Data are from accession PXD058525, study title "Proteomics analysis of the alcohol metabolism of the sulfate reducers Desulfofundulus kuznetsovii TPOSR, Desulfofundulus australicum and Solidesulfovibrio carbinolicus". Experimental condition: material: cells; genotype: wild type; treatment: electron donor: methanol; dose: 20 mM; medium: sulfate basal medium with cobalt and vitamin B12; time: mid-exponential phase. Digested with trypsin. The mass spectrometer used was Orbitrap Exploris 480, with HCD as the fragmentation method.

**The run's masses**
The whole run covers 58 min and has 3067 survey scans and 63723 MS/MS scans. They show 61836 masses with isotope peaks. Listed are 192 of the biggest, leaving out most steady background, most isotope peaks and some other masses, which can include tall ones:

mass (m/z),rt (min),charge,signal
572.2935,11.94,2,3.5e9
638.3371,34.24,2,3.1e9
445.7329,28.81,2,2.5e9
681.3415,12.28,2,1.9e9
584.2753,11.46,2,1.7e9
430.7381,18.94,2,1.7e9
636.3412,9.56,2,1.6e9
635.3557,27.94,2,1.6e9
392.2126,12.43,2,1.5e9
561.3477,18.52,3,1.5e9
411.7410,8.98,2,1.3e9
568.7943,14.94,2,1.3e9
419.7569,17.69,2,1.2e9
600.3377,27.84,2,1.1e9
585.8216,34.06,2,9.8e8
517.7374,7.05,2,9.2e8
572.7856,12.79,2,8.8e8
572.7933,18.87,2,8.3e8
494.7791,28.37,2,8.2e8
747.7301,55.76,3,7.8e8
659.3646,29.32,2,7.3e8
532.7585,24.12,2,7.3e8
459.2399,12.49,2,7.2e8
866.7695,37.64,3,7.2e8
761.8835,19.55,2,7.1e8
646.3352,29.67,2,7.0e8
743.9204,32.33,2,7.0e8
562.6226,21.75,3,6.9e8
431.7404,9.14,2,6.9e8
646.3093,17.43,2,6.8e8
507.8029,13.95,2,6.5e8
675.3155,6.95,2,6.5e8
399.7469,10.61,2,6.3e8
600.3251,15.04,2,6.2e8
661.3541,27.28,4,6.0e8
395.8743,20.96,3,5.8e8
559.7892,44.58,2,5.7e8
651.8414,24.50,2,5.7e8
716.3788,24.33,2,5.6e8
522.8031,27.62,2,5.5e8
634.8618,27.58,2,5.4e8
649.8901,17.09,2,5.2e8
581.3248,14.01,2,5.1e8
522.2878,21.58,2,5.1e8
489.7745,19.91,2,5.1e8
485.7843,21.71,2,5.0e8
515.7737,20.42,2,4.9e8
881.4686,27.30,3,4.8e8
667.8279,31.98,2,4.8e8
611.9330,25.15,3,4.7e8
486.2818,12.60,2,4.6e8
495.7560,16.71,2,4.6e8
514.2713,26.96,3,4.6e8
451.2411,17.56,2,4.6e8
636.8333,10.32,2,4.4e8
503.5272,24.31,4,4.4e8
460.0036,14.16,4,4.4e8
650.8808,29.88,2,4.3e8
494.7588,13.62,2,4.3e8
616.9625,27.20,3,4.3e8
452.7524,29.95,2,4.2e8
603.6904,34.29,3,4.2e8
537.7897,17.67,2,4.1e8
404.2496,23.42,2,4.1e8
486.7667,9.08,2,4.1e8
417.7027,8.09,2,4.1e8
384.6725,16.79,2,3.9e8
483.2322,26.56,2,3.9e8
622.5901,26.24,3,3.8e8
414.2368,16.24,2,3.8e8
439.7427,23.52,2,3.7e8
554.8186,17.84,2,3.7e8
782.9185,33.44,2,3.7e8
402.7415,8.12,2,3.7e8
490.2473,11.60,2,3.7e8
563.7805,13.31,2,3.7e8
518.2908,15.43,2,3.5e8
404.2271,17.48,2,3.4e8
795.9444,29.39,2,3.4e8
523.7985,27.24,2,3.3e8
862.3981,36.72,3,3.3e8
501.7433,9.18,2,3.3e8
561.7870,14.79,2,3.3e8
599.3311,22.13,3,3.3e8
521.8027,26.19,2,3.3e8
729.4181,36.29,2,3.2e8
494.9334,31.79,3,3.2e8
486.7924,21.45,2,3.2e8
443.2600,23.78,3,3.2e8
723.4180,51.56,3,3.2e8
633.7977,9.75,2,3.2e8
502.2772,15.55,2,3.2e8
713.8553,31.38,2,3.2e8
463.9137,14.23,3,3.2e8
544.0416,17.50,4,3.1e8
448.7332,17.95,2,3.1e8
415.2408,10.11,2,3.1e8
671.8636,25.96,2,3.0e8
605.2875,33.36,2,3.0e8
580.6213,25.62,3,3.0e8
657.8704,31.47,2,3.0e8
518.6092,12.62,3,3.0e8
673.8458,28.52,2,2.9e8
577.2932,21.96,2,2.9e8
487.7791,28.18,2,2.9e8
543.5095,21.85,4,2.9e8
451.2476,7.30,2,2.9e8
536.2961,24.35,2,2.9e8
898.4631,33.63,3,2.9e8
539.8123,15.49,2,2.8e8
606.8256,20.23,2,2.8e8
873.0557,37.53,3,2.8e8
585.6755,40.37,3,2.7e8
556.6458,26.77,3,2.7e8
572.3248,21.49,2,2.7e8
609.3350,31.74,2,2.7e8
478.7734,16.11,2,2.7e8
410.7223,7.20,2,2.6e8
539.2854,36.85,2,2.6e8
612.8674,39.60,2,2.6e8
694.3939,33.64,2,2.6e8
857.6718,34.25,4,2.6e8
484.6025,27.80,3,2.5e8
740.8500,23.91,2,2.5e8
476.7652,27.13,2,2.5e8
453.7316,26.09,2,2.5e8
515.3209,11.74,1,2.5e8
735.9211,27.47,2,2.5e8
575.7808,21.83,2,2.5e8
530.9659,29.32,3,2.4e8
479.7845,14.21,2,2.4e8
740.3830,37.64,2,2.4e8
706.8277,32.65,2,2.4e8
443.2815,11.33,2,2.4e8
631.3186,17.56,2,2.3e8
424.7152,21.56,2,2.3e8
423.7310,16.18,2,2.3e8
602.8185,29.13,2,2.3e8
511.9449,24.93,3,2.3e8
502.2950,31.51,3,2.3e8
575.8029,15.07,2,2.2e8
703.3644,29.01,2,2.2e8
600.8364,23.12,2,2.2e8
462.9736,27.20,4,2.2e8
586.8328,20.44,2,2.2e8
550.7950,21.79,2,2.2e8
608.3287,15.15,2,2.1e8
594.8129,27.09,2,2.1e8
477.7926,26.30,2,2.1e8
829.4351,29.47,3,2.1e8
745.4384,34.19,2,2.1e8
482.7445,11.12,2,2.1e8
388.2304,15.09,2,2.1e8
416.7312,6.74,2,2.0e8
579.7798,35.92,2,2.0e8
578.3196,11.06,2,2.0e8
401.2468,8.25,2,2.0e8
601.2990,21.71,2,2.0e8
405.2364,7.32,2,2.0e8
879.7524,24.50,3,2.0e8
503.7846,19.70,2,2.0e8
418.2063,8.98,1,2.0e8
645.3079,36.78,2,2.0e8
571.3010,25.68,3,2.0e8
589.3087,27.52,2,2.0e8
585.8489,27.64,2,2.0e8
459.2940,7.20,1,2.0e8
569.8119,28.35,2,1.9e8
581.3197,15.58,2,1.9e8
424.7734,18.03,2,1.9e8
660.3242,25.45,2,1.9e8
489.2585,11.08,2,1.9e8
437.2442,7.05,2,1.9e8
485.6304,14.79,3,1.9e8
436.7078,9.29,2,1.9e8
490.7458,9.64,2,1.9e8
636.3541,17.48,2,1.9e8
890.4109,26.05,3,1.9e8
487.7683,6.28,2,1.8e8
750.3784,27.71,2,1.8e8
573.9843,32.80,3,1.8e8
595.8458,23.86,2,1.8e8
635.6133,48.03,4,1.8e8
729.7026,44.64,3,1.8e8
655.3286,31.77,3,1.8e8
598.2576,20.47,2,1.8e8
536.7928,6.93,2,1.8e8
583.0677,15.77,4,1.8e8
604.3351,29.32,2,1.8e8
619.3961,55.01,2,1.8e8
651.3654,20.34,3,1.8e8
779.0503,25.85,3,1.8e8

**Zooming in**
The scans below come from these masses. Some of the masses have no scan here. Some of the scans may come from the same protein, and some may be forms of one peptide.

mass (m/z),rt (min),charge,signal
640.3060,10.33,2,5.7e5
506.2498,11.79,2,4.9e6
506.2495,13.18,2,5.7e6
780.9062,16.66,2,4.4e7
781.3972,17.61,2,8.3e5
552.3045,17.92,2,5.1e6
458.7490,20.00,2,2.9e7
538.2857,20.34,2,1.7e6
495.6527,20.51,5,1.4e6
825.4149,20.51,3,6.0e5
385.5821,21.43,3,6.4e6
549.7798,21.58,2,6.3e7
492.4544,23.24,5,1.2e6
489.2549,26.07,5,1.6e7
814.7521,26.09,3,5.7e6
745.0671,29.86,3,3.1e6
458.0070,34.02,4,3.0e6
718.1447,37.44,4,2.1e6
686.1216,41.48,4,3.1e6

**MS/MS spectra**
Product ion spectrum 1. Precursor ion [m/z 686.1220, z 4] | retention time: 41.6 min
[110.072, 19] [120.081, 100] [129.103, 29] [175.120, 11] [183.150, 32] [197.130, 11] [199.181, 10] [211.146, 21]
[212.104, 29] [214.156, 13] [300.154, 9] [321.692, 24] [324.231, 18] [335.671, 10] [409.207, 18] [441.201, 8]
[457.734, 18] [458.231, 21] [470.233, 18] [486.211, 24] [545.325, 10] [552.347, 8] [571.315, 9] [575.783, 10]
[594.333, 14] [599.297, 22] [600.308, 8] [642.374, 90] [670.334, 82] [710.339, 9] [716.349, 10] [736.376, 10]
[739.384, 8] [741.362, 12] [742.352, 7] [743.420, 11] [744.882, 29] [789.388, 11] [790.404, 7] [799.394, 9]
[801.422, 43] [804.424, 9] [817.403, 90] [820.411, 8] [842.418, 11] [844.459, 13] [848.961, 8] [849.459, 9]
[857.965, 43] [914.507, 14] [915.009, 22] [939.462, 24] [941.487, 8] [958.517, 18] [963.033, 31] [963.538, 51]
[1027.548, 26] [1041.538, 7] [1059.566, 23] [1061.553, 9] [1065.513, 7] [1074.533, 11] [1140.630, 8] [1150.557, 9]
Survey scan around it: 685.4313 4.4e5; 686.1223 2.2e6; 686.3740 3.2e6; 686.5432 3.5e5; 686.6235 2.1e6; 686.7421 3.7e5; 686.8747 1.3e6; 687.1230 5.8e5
Candidate sequences:
1. HSNFIAFPILLDGEKTNTTPALWR [99%]
Source protein: Chaperone protein HtpG (htpG, A0A4P6HHB8, Solidesulfovibrio carbinolicus)
Peak annotations:
  110.072 imm H
  120.081 imm F
  175.120 y1
  183.150 internal PI-CO
  211.146 internal PI
  300.154 b5^2
  321.692 y5^2
  324.231 internal PIL
  335.671 b6^2
  409.207 b7^2
  457.734 b8^2
  486.211 b4
  545.325 y4
  594.333 y10^2
  599.297 b5
  642.374 y5
  670.334 b6
  736.376 y13-NH3^2
  743.420 y6
  744.882 y13^2
  799.394 b7-H2O
  801.422 y14^2
  817.403 b7
  848.961 y15-H2O^2
  849.459 y15-NH3^2
  857.965 y15^2
  914.507 y16^2
  915.009 y16^2 M+1
  941.487 y8-NH3
  958.517 y8
  963.033 y17^2
  963.538 y17^2 M+1
  1027.548 b9
  1059.566 y9
  1140.630 b10
Another precursor seems to contribute: QITDLLDAAGMKYHVYDETIPNPTDENVHK [z=5] - b5 571.315, y6 741.362, y8 939.462, y10 1150.557

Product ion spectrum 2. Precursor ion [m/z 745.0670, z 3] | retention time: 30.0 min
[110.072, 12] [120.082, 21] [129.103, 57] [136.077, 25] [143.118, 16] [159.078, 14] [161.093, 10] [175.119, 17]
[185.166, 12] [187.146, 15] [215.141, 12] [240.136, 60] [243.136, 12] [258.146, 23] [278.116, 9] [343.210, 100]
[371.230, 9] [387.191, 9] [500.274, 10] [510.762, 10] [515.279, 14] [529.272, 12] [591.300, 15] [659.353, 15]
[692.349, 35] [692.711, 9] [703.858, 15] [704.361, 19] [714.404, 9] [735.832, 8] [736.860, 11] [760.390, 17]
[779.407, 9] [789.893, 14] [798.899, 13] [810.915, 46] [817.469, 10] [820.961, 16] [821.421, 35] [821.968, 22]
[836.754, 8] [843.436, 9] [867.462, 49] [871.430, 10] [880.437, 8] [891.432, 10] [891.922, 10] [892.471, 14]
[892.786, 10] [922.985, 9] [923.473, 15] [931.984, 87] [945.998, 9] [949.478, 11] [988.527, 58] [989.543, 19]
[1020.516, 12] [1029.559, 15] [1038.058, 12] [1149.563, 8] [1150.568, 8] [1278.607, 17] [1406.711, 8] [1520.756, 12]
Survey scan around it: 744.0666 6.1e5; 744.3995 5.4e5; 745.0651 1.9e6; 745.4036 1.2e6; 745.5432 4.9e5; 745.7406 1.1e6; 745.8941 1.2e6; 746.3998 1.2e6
Candidate sequences:
1. GTVIEITLKEEAKEYADPAR [99%]
Source protein: Chaperone protein HtpG (htpG, A0A4P6HHB8, Solidesulfovibrio carbinolicus)
Peak annotations:
  136.077 imm Y
  159.078 b2
  175.119 y1
  187.146 internal IT-CO
  215.141 internal IT
  240.136 b3-H2O
  243.136 internal IE
  258.146 b3
  343.210 y3
  371.230 b4
  387.191 internal KEE
  500.274 b5
  510.762 y9^2
  529.272 y5
  659.353 y17^3
  692.349 y6
  703.858 y12^2
  704.361 y12^2 M+1
  714.404 b7
  760.390 y13^2
  810.915 y14^2
  867.462 y15^2
  922.985 y16-H2O^2
  923.473 y16-NH3^2
  931.984 y16^2
  945.998 b17^2
  949.478 y8
  988.527 y17^2
  1020.516 y9
  1029.559 y18-NH3^2
  1038.058 y18^2
  1149.563 y10
  1150.568 y10 M+1
  1278.607 y11
  1406.711 y12

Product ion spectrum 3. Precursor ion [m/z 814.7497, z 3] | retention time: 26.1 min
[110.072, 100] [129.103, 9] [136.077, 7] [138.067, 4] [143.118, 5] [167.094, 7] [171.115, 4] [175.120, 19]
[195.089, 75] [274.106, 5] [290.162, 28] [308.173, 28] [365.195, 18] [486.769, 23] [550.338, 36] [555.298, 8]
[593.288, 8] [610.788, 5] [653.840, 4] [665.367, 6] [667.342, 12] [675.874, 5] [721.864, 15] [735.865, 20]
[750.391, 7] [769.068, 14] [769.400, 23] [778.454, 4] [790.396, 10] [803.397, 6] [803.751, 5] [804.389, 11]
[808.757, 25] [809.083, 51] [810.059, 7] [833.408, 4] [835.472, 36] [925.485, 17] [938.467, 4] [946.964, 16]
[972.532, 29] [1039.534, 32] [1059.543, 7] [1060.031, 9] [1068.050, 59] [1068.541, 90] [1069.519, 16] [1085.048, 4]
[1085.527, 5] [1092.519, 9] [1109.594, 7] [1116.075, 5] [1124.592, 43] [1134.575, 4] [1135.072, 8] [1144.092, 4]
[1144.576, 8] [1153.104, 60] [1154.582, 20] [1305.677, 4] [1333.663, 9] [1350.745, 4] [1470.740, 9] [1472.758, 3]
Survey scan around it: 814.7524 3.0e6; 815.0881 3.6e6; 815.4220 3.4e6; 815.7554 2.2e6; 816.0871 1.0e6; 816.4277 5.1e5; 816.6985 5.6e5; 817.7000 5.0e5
Candidate sequences:
1. HGLGPMPMRDQLHHGLDLYVR [99%]
Source protein: Chaperone protein HtpG (htpG, A0A4P6HHB8, Solidesulfovibrio carbinolicus)
Peak annotations:
  110.072 imm H
  136.077 imm Y
  143.118 internal GL-CO
  167.094 a2
  171.115 internal GL
  175.120 y1
  195.089 b2
  290.162 b3-H2O
  308.173 b3
  365.195 b4
  486.769 y8^2
  550.338 y4
  555.298 y9^2
  593.288 b6
  610.788 b11^2
  665.367 y5
  667.342 b12^2
  675.874 y11^2
  735.865 b13^2
  769.068 y20^3
  769.400 y20^3 M+1
  778.454 y6
  804.389 b14^2
  808.757 parent-H2O^3
  809.083 parent-NH3^3
  835.472 y7
  925.485 y15^2
  946.964 b17^2
  972.532 y8
  1039.534 y17^2
  1059.543 y18-NH3^2
  1068.050 y18^2
  1085.048 b19^2
  1092.519 b10
  1109.594 y9
  1116.075 y19-NH3^2
  1124.592 y19^2
  1134.575 b20^2
  1135.072 b20^2 M+1
  1144.092 y20-H2O^2
  1144.576 y20-NH3^2
  1153.104 y20^2
  1333.663 b12
  1350.745 y11
  1470.740 b13

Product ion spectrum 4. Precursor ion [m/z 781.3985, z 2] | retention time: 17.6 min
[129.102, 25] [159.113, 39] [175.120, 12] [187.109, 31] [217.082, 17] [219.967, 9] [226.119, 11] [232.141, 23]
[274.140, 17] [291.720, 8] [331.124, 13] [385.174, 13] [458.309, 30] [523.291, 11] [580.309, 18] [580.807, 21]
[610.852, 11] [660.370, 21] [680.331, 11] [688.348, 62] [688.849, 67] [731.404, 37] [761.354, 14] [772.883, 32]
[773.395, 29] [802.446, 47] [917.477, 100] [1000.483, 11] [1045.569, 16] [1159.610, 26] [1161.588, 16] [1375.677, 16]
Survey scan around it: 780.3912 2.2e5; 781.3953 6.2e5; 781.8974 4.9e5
Candidate sequences:
1. SVSENKDAASN[Deamidated]LIGR [98%]
Source protein: Chaperone protein HtpG (htpG, A0A4P6HHB8, Solidesulfovibrio carbinolicus)
Peak annotations:
  159.113 a2
  175.120 y1
  187.109 b2
  217.082 internal SE
  232.141 y2
  274.140 b3
  331.124 internal SEN
  385.174 b4-H2O
  458.309 y4
  523.291 y10^2
  580.309 y11^2
  580.807 y11^2 M+1
  660.370 y6
  688.348 y13^2
  688.849 y13^2 M+1
  731.404 y7
  772.883 parent-NH3^2
  802.446 y8
  917.477 y9
  1045.569 y10
  1159.610 y11
  1375.677 y13

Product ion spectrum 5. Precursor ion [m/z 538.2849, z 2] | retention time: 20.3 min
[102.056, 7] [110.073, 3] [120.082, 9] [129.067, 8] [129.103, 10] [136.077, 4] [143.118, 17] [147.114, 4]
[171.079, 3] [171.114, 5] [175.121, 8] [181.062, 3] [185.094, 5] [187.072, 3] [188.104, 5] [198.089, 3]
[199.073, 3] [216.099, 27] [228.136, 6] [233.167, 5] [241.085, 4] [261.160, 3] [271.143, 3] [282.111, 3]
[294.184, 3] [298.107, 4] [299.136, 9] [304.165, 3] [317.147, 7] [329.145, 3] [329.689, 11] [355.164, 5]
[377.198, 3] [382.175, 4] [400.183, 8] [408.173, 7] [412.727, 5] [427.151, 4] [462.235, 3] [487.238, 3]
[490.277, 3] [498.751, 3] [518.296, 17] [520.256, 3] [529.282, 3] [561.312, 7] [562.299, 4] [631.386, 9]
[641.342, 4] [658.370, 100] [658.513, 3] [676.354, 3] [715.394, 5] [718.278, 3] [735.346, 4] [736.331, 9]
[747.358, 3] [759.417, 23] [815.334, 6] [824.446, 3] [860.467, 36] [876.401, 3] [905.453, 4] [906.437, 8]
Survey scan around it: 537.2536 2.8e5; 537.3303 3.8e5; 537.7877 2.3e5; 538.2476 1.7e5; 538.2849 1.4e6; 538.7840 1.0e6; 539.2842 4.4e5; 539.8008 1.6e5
Candidate sequences:
1. TNTTPALW[Oxidation]R [90%]
Source protein: Chaperone protein HtpG (htpG, A0A4P6HHB8, Solidesulfovibrio carbinolicus)
Peak annotations:
  175.121 y1
  188.104 a2
  198.089 b2-H2O
  199.073 b2-NH3
  216.099 b2
  299.136 b3-H2O
  317.147 b3
  329.689 y5^2
  377.198 y2
  400.183 b4-H2O
  490.277 y3
  529.282 parent-H2O^2
  561.312 y4
  641.342 y5-NH3
  658.370 y5
  759.417 y6
  860.467 y7

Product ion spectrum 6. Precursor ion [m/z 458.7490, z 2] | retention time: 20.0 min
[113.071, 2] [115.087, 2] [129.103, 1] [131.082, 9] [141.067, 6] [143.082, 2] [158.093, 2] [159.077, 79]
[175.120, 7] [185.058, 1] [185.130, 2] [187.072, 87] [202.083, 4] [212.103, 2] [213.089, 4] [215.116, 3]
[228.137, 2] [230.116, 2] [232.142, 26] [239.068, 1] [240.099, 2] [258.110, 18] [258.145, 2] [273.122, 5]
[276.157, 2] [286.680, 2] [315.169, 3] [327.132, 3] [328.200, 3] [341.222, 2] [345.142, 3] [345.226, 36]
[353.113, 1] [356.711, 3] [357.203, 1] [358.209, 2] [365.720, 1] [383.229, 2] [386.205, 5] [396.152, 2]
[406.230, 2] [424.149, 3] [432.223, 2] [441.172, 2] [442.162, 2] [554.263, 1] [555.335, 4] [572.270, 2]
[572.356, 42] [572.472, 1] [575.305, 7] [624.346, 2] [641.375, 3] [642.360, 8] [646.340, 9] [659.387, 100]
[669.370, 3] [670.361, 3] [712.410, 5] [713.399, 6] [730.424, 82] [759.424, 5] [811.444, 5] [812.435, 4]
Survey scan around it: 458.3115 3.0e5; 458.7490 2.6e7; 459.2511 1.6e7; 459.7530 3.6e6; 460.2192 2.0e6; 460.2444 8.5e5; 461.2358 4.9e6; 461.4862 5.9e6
Candidate sequences:
1. DAASNLIGR [99%]
Source protein: Chaperone protein HtpG (htpG, A0A4P6HHB8, Solidesulfovibrio carbinolicus)
Peak annotations:
  115.087 internal AA-CO
  143.082 internal AA
  158.093 y1-NH3
  159.077 a2
  175.120 y1
  187.072 b2
  202.083 internal SN
  215.116 y2-NH3
  228.137 internal NL
  230.116 a3
  232.142 y2
  240.099 b3-H2O
  258.110 b3
  273.122 internal ASN
  286.680 y5^2
  315.169 internal SNL
  327.132 b4-H2O
  328.200 y3-NH3
  341.222 internal NLI
  345.142 b4
  345.226 y3
  356.711 y7-H2O^2
  357.203 y7-NH3^2
  365.720 y7^2
  386.205 internal ASNL
  441.172 b5-H2O
  442.162 b5-NH3
  554.263 b6-H2O
  572.270 b6
  572.356 y5
  641.375 y6-H2O
  642.360 y6-NH3
  659.387 y6
  712.410 y7-H2O
  713.399 y7-NH3
  730.424 y7

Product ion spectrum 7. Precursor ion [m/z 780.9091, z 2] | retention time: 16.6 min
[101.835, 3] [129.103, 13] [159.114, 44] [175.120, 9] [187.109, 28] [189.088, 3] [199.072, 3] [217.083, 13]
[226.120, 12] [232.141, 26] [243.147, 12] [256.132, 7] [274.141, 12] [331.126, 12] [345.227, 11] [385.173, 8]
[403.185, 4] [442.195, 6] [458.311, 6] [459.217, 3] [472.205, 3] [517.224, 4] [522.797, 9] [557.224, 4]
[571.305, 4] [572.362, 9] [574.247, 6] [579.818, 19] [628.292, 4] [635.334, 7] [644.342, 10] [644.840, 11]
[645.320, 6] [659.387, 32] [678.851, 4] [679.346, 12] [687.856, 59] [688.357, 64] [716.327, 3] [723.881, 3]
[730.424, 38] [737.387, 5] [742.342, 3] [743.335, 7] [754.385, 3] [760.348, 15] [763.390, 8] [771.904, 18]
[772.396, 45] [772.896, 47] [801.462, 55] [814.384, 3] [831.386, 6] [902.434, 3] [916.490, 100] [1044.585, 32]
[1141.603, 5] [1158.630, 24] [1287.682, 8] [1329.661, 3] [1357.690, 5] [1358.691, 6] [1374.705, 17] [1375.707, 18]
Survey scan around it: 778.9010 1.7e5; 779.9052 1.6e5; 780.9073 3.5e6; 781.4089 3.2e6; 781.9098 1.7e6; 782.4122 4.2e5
Compared with scan 4, the neutral mass is about 0.98 Da lighter. Shared peaks include that scan's b2, b3, y1, y2 and y4. Shifted by that mass: scan 4's y6 to 659.387, y7 to 730.424, y8 to 801.462, y9 to 916.490, y10 to 1044.585.
Candidate sequences:
1. SVSENKDAASNLIGR [99%]
Source protein: Chaperone protein HtpG (htpG, A0A4P6HHB8, Solidesulfovibrio carbinolicus)
Peak annotations:
  159.114 a2
  175.120 y1
  187.109 b2
  189.088 internal SE-CO
  199.072 internal SE-H2O
  217.083 internal SE
  232.141 y2
  243.147 internal NK
  256.132 b3-H2O
  274.141 b3
  331.126 internal SEN
  345.227 y3
  385.173 b4-H2O
  403.185 b4
  458.311 y4
  517.224 b5
  522.797 y10^2
  571.305 y11-NH3^2
  579.818 y11^2
  628.292 b6-NH3
  635.334 y12-H2O^2
  644.342 y12^2
  644.840 y12^2 M+1
  645.320 b6
  659.387 y6
  678.851 y13-H2O^2
  679.346 y13-NH3^2
  687.856 y13^2
  688.357 y13^2 M+1
  730.424 y7
  737.387 y14^2
  742.342 b7-H2O
  760.348 b7
  771.904 parent-H2O^2
  772.396 parent-NH3^2
  772.896 parent-NH3^2 M+1
  801.462 y8
  831.386 b8
  902.434 b9
  916.490 y9
  1044.585 y10
  1141.603 y11-NH3
  1158.630 y11
  1287.682 y12
  1329.661 b13
  1357.690 y13-NH3
  1358.691 y13-NH3 M+1
  1374.705 y13
  1375.707 y13 M+1

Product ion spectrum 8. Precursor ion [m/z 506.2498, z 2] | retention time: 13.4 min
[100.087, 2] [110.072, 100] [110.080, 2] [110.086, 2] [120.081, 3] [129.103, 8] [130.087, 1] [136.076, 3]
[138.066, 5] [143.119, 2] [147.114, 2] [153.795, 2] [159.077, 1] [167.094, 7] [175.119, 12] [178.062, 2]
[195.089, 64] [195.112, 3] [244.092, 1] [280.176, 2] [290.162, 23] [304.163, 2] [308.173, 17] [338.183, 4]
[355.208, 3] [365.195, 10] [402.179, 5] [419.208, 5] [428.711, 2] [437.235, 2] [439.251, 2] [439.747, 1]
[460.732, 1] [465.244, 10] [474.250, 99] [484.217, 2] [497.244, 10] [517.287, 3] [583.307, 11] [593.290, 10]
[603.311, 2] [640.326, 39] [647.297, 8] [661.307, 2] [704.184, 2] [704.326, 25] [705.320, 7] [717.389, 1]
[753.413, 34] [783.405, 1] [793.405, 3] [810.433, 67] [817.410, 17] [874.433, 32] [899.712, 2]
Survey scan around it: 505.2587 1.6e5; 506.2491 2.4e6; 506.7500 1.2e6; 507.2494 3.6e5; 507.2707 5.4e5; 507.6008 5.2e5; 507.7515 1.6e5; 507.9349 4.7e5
Compared with scan 3, the neutral mass is about 1430.74 Da lighter. Recurring here: scan 3's b2, b3, b4, b6 and y1.
Candidate sequences:
1. HGLGPMPM[Oxidation]R [99%]
Source protein: Chaperone protein HtpG (htpG, A0A4P6HHB8, Solidesulfovibrio carbinolicus)
Peak annotations:
  110.072 imm H
  167.094 a2
  175.119 y1
  195.089 b2
  280.176 a3
  290.162 b3-H2O
  308.173 b3
  355.208 y3-CH4SO
  365.195 b4
  402.179 y3-NH3
  419.208 y3
  474.250 parent-CH4SO^2
  497.244 parent-H2O^2
  583.307 y5-CH4SO
  593.290 b6
  640.326 y6-CH4SO
  647.297 y5
  704.326 y6
  753.413 y7-CH4SO
  810.433 y8-CH4SO
  817.410 y7
  874.433 y8

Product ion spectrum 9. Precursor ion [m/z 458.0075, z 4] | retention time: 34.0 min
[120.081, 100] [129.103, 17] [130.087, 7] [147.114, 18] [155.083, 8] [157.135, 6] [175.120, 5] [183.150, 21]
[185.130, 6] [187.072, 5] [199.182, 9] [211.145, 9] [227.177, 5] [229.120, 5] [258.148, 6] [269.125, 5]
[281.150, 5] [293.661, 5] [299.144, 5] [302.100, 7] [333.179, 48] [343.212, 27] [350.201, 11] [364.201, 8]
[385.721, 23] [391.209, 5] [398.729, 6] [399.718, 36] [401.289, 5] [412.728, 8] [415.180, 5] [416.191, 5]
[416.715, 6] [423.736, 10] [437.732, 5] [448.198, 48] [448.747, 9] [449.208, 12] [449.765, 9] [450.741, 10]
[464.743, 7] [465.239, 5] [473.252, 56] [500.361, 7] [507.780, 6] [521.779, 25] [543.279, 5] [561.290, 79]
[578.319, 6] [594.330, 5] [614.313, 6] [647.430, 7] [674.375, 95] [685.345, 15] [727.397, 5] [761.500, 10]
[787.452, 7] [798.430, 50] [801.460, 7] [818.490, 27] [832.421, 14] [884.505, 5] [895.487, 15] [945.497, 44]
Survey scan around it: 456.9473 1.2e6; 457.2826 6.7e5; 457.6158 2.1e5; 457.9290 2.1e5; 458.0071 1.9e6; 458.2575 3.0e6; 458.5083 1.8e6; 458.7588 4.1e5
Candidate sequences:
1. KHSNFIAFPILLDGEK [99%]
Source protein: Chaperone protein HtpG (htpG, A0A4P6HHB8, Solidesulfovibrio carbinolicus)
Peak annotations:
  120.081 imm F
  129.103 y1-H2O
  130.087 y1-NH3
  147.114 y1
  157.135 internal IA-CO
  183.150 internal PI-CO
  185.130 internal IA
  187.072 internal GE
  199.182 internal IL-CO
  211.145 internal PI
  227.177 internal IL
  229.120 internal LD
  258.148 y2-H2O
  281.150 y5^2
  299.144 b5-NH3^2
  302.100 internal DGE
  333.179 y3
  364.201 b6^2
  385.721 y7-NH3^2
  391.209 b7-NH3^2
  399.718 b7^2
  464.743 b8-NH3^2
  473.252 b8^2
  507.780 y9-NH3^2
  521.779 b9^2
  543.279 y5-H2O
  561.290 y5
  578.319 b10^2
  614.313 b5
  674.375 y6
  727.397 b6
  787.452 y7
  798.430 b7
  884.505 y8
  945.497 b8

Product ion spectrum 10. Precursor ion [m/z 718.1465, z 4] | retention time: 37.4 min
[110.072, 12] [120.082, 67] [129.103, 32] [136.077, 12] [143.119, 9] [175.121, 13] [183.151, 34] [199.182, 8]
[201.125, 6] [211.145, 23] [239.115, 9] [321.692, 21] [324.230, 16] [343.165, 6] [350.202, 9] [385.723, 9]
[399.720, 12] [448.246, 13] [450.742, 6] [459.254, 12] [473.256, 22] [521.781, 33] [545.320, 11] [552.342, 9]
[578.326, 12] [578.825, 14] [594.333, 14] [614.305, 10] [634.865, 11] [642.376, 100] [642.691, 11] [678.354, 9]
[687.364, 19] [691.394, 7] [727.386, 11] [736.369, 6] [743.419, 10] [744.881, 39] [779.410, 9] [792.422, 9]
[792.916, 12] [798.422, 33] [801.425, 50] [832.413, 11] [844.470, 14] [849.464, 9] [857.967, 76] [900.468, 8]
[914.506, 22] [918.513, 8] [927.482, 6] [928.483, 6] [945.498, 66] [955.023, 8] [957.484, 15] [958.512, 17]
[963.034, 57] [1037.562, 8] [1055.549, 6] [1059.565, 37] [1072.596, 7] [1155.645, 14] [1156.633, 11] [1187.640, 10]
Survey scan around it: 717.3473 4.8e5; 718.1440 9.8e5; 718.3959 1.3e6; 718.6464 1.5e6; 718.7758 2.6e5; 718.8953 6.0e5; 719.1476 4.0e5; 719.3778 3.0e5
Compared with scan 1, this peptide measures about 128.10 Da heavier. The peaks in common include that scan's y8, y9, y10^2, y13^2, y14^2, y15^2, y16^2 and y17^2. Shifted by that mass, divided by the ion's charge: scan 1's b4 to 614.305 (b5 here), b5 to 727.386 (b6 here), b6 to 798.422 (b7 here), b6^2 to 399.720 (b7^2 here), b7 to 945.498 (b8 here).
Candidate sequences:
1. KHSNFIAFPILLDGEKTNTTPALWR [99%]
Source protein: Chaperone protein HtpG (htpG, A0A4P6HHB8, Solidesulfovibrio carbinolicus)
Peak annotations:
  110.072 imm H
  120.082 imm F
  175.121 y1
  183.151 internal PI-CO
  211.145 internal PI
  321.692 y5^2
  324.230 internal PIL
  399.720 b7^2
  473.256 b8^2
  521.781 b9^2
  545.320 y4
  552.342 internal PILLD
  578.326 b10^2
  578.825 b10^2 M+1
  594.333 y10^2
  614.305 b5
  634.865 b11^2
  642.376 y5
  678.354 y12-H2O^2
  687.364 y12^2
  691.394 b12^2
  727.386 b6
  736.369 y13-NH3^2
  743.419 y6
  744.881 y13^2
  792.422 y14-H2O^2
  792.916 y14-NH3^2
  798.422 b7
  801.425 y14^2
  844.470 y7
  849.464 y15-NH3^2
  857.967 y15^2
  914.506 y16^2
  927.482 b8-H2O
  928.483 b8-NH3
  945.498 b8
  958.512 y8
  963.034 y17^2
  1055.549 b19-NH3^2
  1059.565 y9
  1155.645 b10
  1187.640 y10

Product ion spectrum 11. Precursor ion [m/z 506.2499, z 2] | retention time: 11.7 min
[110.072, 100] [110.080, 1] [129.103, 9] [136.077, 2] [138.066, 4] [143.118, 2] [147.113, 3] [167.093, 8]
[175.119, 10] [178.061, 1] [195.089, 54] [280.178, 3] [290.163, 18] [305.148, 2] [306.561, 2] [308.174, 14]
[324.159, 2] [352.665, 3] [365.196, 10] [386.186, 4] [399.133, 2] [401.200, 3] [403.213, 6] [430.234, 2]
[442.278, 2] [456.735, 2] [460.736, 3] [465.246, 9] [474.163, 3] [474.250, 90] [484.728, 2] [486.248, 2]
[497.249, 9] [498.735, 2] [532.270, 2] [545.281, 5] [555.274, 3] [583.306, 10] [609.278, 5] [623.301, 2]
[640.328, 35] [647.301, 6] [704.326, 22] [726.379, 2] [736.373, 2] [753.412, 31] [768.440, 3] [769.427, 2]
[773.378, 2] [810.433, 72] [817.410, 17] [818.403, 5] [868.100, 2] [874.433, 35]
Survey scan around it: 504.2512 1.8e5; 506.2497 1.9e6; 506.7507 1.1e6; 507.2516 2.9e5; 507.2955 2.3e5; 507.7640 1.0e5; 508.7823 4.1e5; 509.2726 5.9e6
The same precursor as scan 8, but 2 min earlier. A modification may sit on another residue here, which would move the fragments between the two sites. Recurring here: that scan's b2, b3, b4, y1, y5, y6, y7 and y8.
Candidate sequences:
1. HGLGPM[Oxidation]PMR [99%]
Source protein: Chaperone protein HtpG (htpG, A0A4P6HHB8, Solidesulfovibrio carbinolicus)
Peak annotations:
  110.072 imm H
  167.093 a2
  175.119 y1
  195.089 b2
  280.178 a3
  290.163 b3-H2O
  305.148 b6^2
  308.174 b3
  324.159 y5^2
  352.665 y6^2
  365.196 b4
  386.186 y3-NH3
  403.213 y3
  474.250 parent-CH4SO^2
  497.249 parent-H2O^2
  583.306 y5-CH4SO
  609.278 b6
  640.328 y6-CH4SO
  647.301 y5
  704.326 y6
  753.412 y7-CH4SO
  773.378 b8-CH4SO
  810.433 y8-CH4SO
  817.410 y7
  874.433 y8

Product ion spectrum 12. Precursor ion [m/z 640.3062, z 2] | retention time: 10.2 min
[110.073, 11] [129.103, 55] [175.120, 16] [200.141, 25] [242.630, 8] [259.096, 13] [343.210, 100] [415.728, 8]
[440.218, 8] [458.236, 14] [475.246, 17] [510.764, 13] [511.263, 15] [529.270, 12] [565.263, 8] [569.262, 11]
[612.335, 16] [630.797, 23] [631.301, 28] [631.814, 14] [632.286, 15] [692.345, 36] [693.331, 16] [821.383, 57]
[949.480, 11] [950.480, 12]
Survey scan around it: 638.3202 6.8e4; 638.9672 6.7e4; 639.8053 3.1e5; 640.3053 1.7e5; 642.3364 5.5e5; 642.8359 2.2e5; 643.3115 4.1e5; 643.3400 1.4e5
Candidate sequences:
1. EEAKEYADPAR as its M+1 isotope [99%]
Source protein: Chaperone protein HtpG (htpG, A0A4P6HHB8, Solidesulfovibrio carbinolicus)
Peak annotations:
  175.120 y1
  200.141 internal AK
  259.096 b2
  343.210 y3
  440.218 b4-H2O
  458.236 y4
  475.246 y8^2
  510.764 y9^2
  511.263 y5-H2O
  529.270 y5
  569.262 b5-H2O
  630.797 parent-H2O^2
  631.301 parent-NH3^2
  692.345 y6
  821.383 b7
  949.480 y8
  950.480 y8 M+1

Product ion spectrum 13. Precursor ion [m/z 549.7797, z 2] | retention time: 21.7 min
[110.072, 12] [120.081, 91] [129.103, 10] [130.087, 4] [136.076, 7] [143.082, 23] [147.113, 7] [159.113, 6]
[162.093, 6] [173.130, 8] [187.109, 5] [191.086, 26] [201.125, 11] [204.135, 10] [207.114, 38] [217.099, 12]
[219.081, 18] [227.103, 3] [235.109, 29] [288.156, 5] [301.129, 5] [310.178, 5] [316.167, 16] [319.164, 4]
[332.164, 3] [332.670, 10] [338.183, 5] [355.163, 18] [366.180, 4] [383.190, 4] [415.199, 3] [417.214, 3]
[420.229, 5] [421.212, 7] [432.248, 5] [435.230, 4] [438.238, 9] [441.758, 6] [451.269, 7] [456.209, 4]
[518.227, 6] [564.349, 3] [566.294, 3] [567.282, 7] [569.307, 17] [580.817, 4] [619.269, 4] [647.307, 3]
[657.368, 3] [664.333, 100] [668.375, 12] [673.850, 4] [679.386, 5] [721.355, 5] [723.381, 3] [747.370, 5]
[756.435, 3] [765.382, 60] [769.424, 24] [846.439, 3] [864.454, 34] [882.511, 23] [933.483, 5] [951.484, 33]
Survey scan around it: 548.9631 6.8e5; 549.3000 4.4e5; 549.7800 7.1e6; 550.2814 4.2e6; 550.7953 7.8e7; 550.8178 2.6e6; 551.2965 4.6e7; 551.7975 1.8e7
Candidate sequences:
1. FSVTPEQYK [99%]
Source protein: Chaperone protein HtpG (htpG, A0A4P6HHB8, Solidesulfovibrio carbinolicus)
Peak annotations:
  120.081 imm F
  129.103 y1-H2O
  130.087 y1-NH3
  136.076 imm Y
  147.113 y1
  159.113 internal SV-CO
  173.130 internal VT-CO
  187.109 internal SV
  201.125 internal VT
  207.114 a2
  217.099 b2-H2O
  227.103 internal PE
  235.109 b2
  288.156 internal SVT
  310.178 y2
  316.167 b3-H2O
  332.670 y5^2
  355.163 internal PEQ
  417.214 b4-H2O
  420.229 y3-H2O
  421.212 y3-NH3
  435.230 b4
  438.238 y3
  456.209 internal TPEQ
  518.227 internal PEQY
  567.282 y4
  647.307 y5-NH3
  664.333 y5
  747.370 y6-H2O
  765.382 y6
  846.439 y7-H2O
  864.454 y7
  951.484 y8

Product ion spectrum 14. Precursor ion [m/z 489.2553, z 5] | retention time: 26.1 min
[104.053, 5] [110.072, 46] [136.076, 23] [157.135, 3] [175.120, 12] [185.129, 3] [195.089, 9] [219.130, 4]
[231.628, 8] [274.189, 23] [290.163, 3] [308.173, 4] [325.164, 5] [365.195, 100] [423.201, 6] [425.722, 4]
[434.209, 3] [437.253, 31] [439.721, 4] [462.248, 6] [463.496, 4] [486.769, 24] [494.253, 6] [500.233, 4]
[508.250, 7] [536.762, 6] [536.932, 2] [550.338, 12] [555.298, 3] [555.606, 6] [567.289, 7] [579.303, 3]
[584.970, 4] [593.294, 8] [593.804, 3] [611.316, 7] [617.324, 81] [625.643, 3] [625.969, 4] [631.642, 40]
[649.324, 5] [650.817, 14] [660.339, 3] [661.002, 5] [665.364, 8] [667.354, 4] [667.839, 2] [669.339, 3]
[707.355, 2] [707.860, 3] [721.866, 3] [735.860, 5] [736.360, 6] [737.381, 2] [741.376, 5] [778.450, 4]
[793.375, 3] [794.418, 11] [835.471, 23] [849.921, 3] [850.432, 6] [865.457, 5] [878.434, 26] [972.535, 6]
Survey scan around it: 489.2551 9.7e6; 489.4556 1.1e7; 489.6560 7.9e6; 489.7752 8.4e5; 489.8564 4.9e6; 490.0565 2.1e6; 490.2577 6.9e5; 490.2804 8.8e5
Same neutral mass as scan 3, at another charge and at about the same time. Recurring here: scan 3's y1, y4, y5, y6, y7, y8, y8^2 and y9^2.
Candidate sequences:
1. HGLGPMPMRDQLHHGLDLYVR [99%]
Source protein: Chaperone protein HtpG (htpG, A0A4P6HHB8, Solidesulfovibrio carbinolicus)
Peak annotations:
  104.053 imm M
  110.072 imm H
  136.076 imm Y
  175.120 y1
  195.089 b2
  219.130 y3^2
  231.628 b5^2
  274.189 y2
  290.163 b3-H2O
  308.173 b3
  365.195 b4
  423.201 internal HGLD
  437.253 y3
  462.248 b5
  486.769 y8^2
  500.233 internal PMRD
  550.338 y4
  555.298 y9^2
  555.606 b15^3
  584.970 y14^3
  593.294 b6
  611.316 parent^4
  617.324 y15^3
  631.642 b17^3
  661.002 y16^3
  665.364 y5
  667.354 y11-NH3^2
  669.339 b18^3
  735.860 b13^2
  736.360 b13^2 M+1
  741.376 internal PMRDQL
  778.450 y6
  835.471 y7
  972.535 y8

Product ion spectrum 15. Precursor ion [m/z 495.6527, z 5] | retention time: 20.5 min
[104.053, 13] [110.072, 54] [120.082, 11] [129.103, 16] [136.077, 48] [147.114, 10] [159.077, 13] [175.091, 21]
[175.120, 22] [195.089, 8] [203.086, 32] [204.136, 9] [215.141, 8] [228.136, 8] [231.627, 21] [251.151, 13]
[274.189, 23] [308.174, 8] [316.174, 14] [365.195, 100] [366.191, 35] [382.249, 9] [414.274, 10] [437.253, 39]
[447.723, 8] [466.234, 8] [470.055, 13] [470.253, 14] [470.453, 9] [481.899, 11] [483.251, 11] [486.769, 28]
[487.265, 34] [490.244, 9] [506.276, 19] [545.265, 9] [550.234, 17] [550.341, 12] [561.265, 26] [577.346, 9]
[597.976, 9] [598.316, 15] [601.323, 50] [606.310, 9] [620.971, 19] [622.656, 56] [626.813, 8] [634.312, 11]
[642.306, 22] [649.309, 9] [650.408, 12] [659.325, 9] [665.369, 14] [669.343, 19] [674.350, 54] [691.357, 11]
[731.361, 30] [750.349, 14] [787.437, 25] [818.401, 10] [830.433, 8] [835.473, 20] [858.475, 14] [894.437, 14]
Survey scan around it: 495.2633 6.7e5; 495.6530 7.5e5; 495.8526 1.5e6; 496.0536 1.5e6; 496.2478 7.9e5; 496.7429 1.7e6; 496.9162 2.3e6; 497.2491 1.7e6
Relative to scan 14, the neutral mass is about 31.99 Da heavier. Shared peaks include that scan's b5^2, y1, y2, y3, y4, y5, y7 and y8^2. Shifted by that mass, divided by the ion's charge: that scan's b17^3 to 642.306.
Candidate sequences:
1. HGLGPM[Oxidation]PM[Oxidation]RDQLHHGLDLYVR [99%]
Source protein: Chaperone protein HtpG (htpG, A0A4P6HHB8, Solidesulfovibrio carbinolicus)
Peak annotations:
  104.053 imm M
  110.072 imm H
  136.077 imm Y
  175.120 y1
  195.089 b2
  228.136 internal GLG
  231.627 b5^2
  274.189 y2
  308.174 b3
  365.195 b4
  437.253 y3
  486.769 y8^2
  550.341 y4
  622.656 y15^3
  642.306 b17^3
  665.369 y5
  835.473 y7
Another precursor seems to contribute: HLPSAYSPDDLSGK [z=3] - y1 147.114, y2 204.136, b2 251.151, b5 506.276, y6 634.312, b6 669.343, y7 731.361

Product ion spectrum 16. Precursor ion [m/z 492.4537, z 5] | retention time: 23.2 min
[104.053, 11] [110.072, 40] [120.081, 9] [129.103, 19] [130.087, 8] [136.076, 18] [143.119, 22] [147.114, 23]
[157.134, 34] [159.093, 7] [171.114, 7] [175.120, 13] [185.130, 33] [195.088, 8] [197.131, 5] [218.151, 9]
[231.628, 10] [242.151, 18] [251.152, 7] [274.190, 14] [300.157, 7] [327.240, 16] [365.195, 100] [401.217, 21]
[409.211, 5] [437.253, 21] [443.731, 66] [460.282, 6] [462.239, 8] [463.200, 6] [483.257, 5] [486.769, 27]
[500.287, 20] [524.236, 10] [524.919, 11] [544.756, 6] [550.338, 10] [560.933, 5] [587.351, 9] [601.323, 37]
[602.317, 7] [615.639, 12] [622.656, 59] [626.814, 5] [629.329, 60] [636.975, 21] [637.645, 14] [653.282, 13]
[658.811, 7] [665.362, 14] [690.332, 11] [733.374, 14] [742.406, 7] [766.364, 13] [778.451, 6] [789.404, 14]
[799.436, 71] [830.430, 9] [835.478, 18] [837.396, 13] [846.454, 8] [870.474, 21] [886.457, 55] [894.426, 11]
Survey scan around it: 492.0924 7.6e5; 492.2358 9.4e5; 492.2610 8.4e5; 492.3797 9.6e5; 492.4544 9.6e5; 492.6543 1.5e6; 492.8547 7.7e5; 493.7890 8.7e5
Against scan 15, the neutral mass is about 15.99 Da lighter. Recurring here: that scan's y1, y2, y3, y4, y5, y7, y8^2 and y15^3. Moved by the same mass, divided by the ion's charge: scan 15's b17^3 to 636.975.
Candidate sequences:
1. HGLGPMPM[Oxidation]RDQLHHGLDLYVR [50%]
2. HGLGPM[Oxidation]PMRDQLHHGLDLYVR [50%]
The doubt is over which residue is modified.
Source protein: Chaperone protein HtpG (htpG, A0A4P6HHB8, Solidesulfovibrio carbinolicus)
Peak annotations (first sequence):
  104.053 imm M
  110.072 imm H
  136.076 imm Y
  175.120 y1
  195.088 b2
  231.628 b5^2
  274.190 y2
  365.195 b4
  437.253 y3
  486.769 y8^2
  550.338 y4
  560.933 b15^3
  622.656 y15^3
  636.975 b17^3
  665.362 y5
  778.451 y6
  835.478 y7
Another precursor seems to contribute: LAGIEVPER [z=2] - b2 185.130, b3 242.151, y3 401.217, y4 500.287, y5 629.329, y7 799.436, y8 870.474

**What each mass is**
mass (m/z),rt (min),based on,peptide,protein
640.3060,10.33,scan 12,EEAKEYADPAR as its M+1 isotope,htpG
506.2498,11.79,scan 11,HGLGPM[Oxidation]PMR,htpG
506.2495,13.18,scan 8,HGLGPMPM[Oxidation]R,htpG
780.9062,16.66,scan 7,SVSENKDAASNLIGR,htpG
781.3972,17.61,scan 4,SVSENKDAASN[Deamidated]LIGR,htpG
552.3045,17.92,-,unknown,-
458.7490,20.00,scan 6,DAASNLIGR,htpG
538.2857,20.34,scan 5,TNTTPALW[Oxidation]R,htpG
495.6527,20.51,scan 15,HGLGPM[Oxidation]PM[Oxidation]RDQLHHGLDLYVR,htpG
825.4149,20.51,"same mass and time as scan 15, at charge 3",HGLGPM[Oxidation]PM[Oxidation]RDQLHHGLDLYVR,htpG
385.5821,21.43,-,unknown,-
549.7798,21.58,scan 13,FSVTPEQYK,htpG
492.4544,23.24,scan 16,HGLGPMPM[Oxidation]RDQLHHGLDLYVR (site uncertain),htpG
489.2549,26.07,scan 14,HGLGPMPMRDQLHHGLDLYVR,htpG
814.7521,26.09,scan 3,HGLGPMPMRDQLHHGLDLYVR,htpG
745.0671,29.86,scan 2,GTVIEITLKEEAKEYADPAR,htpG
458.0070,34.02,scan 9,KHSNFIAFPILLDGEK,htpG
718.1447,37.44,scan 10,KHSNFIAFPILLDGEKTNTTPALWR,htpG
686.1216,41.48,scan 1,HSNFIAFPILLDGEKTNTTPALWR,htpG

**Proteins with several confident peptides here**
- Scans 1, 2, 3, 4, 5, 6, 7, 8, 9, 10, 11, 12, 13, 14, 15 and 16: 11 peptides of Chaperone protein HtpG (htpG, A0A4P6HHB8, Solidesulfovibrio carbinolicus). These scans cover residues 110-124, 175-194, 201-225, 229-237 and 273-293 of its 639 residues.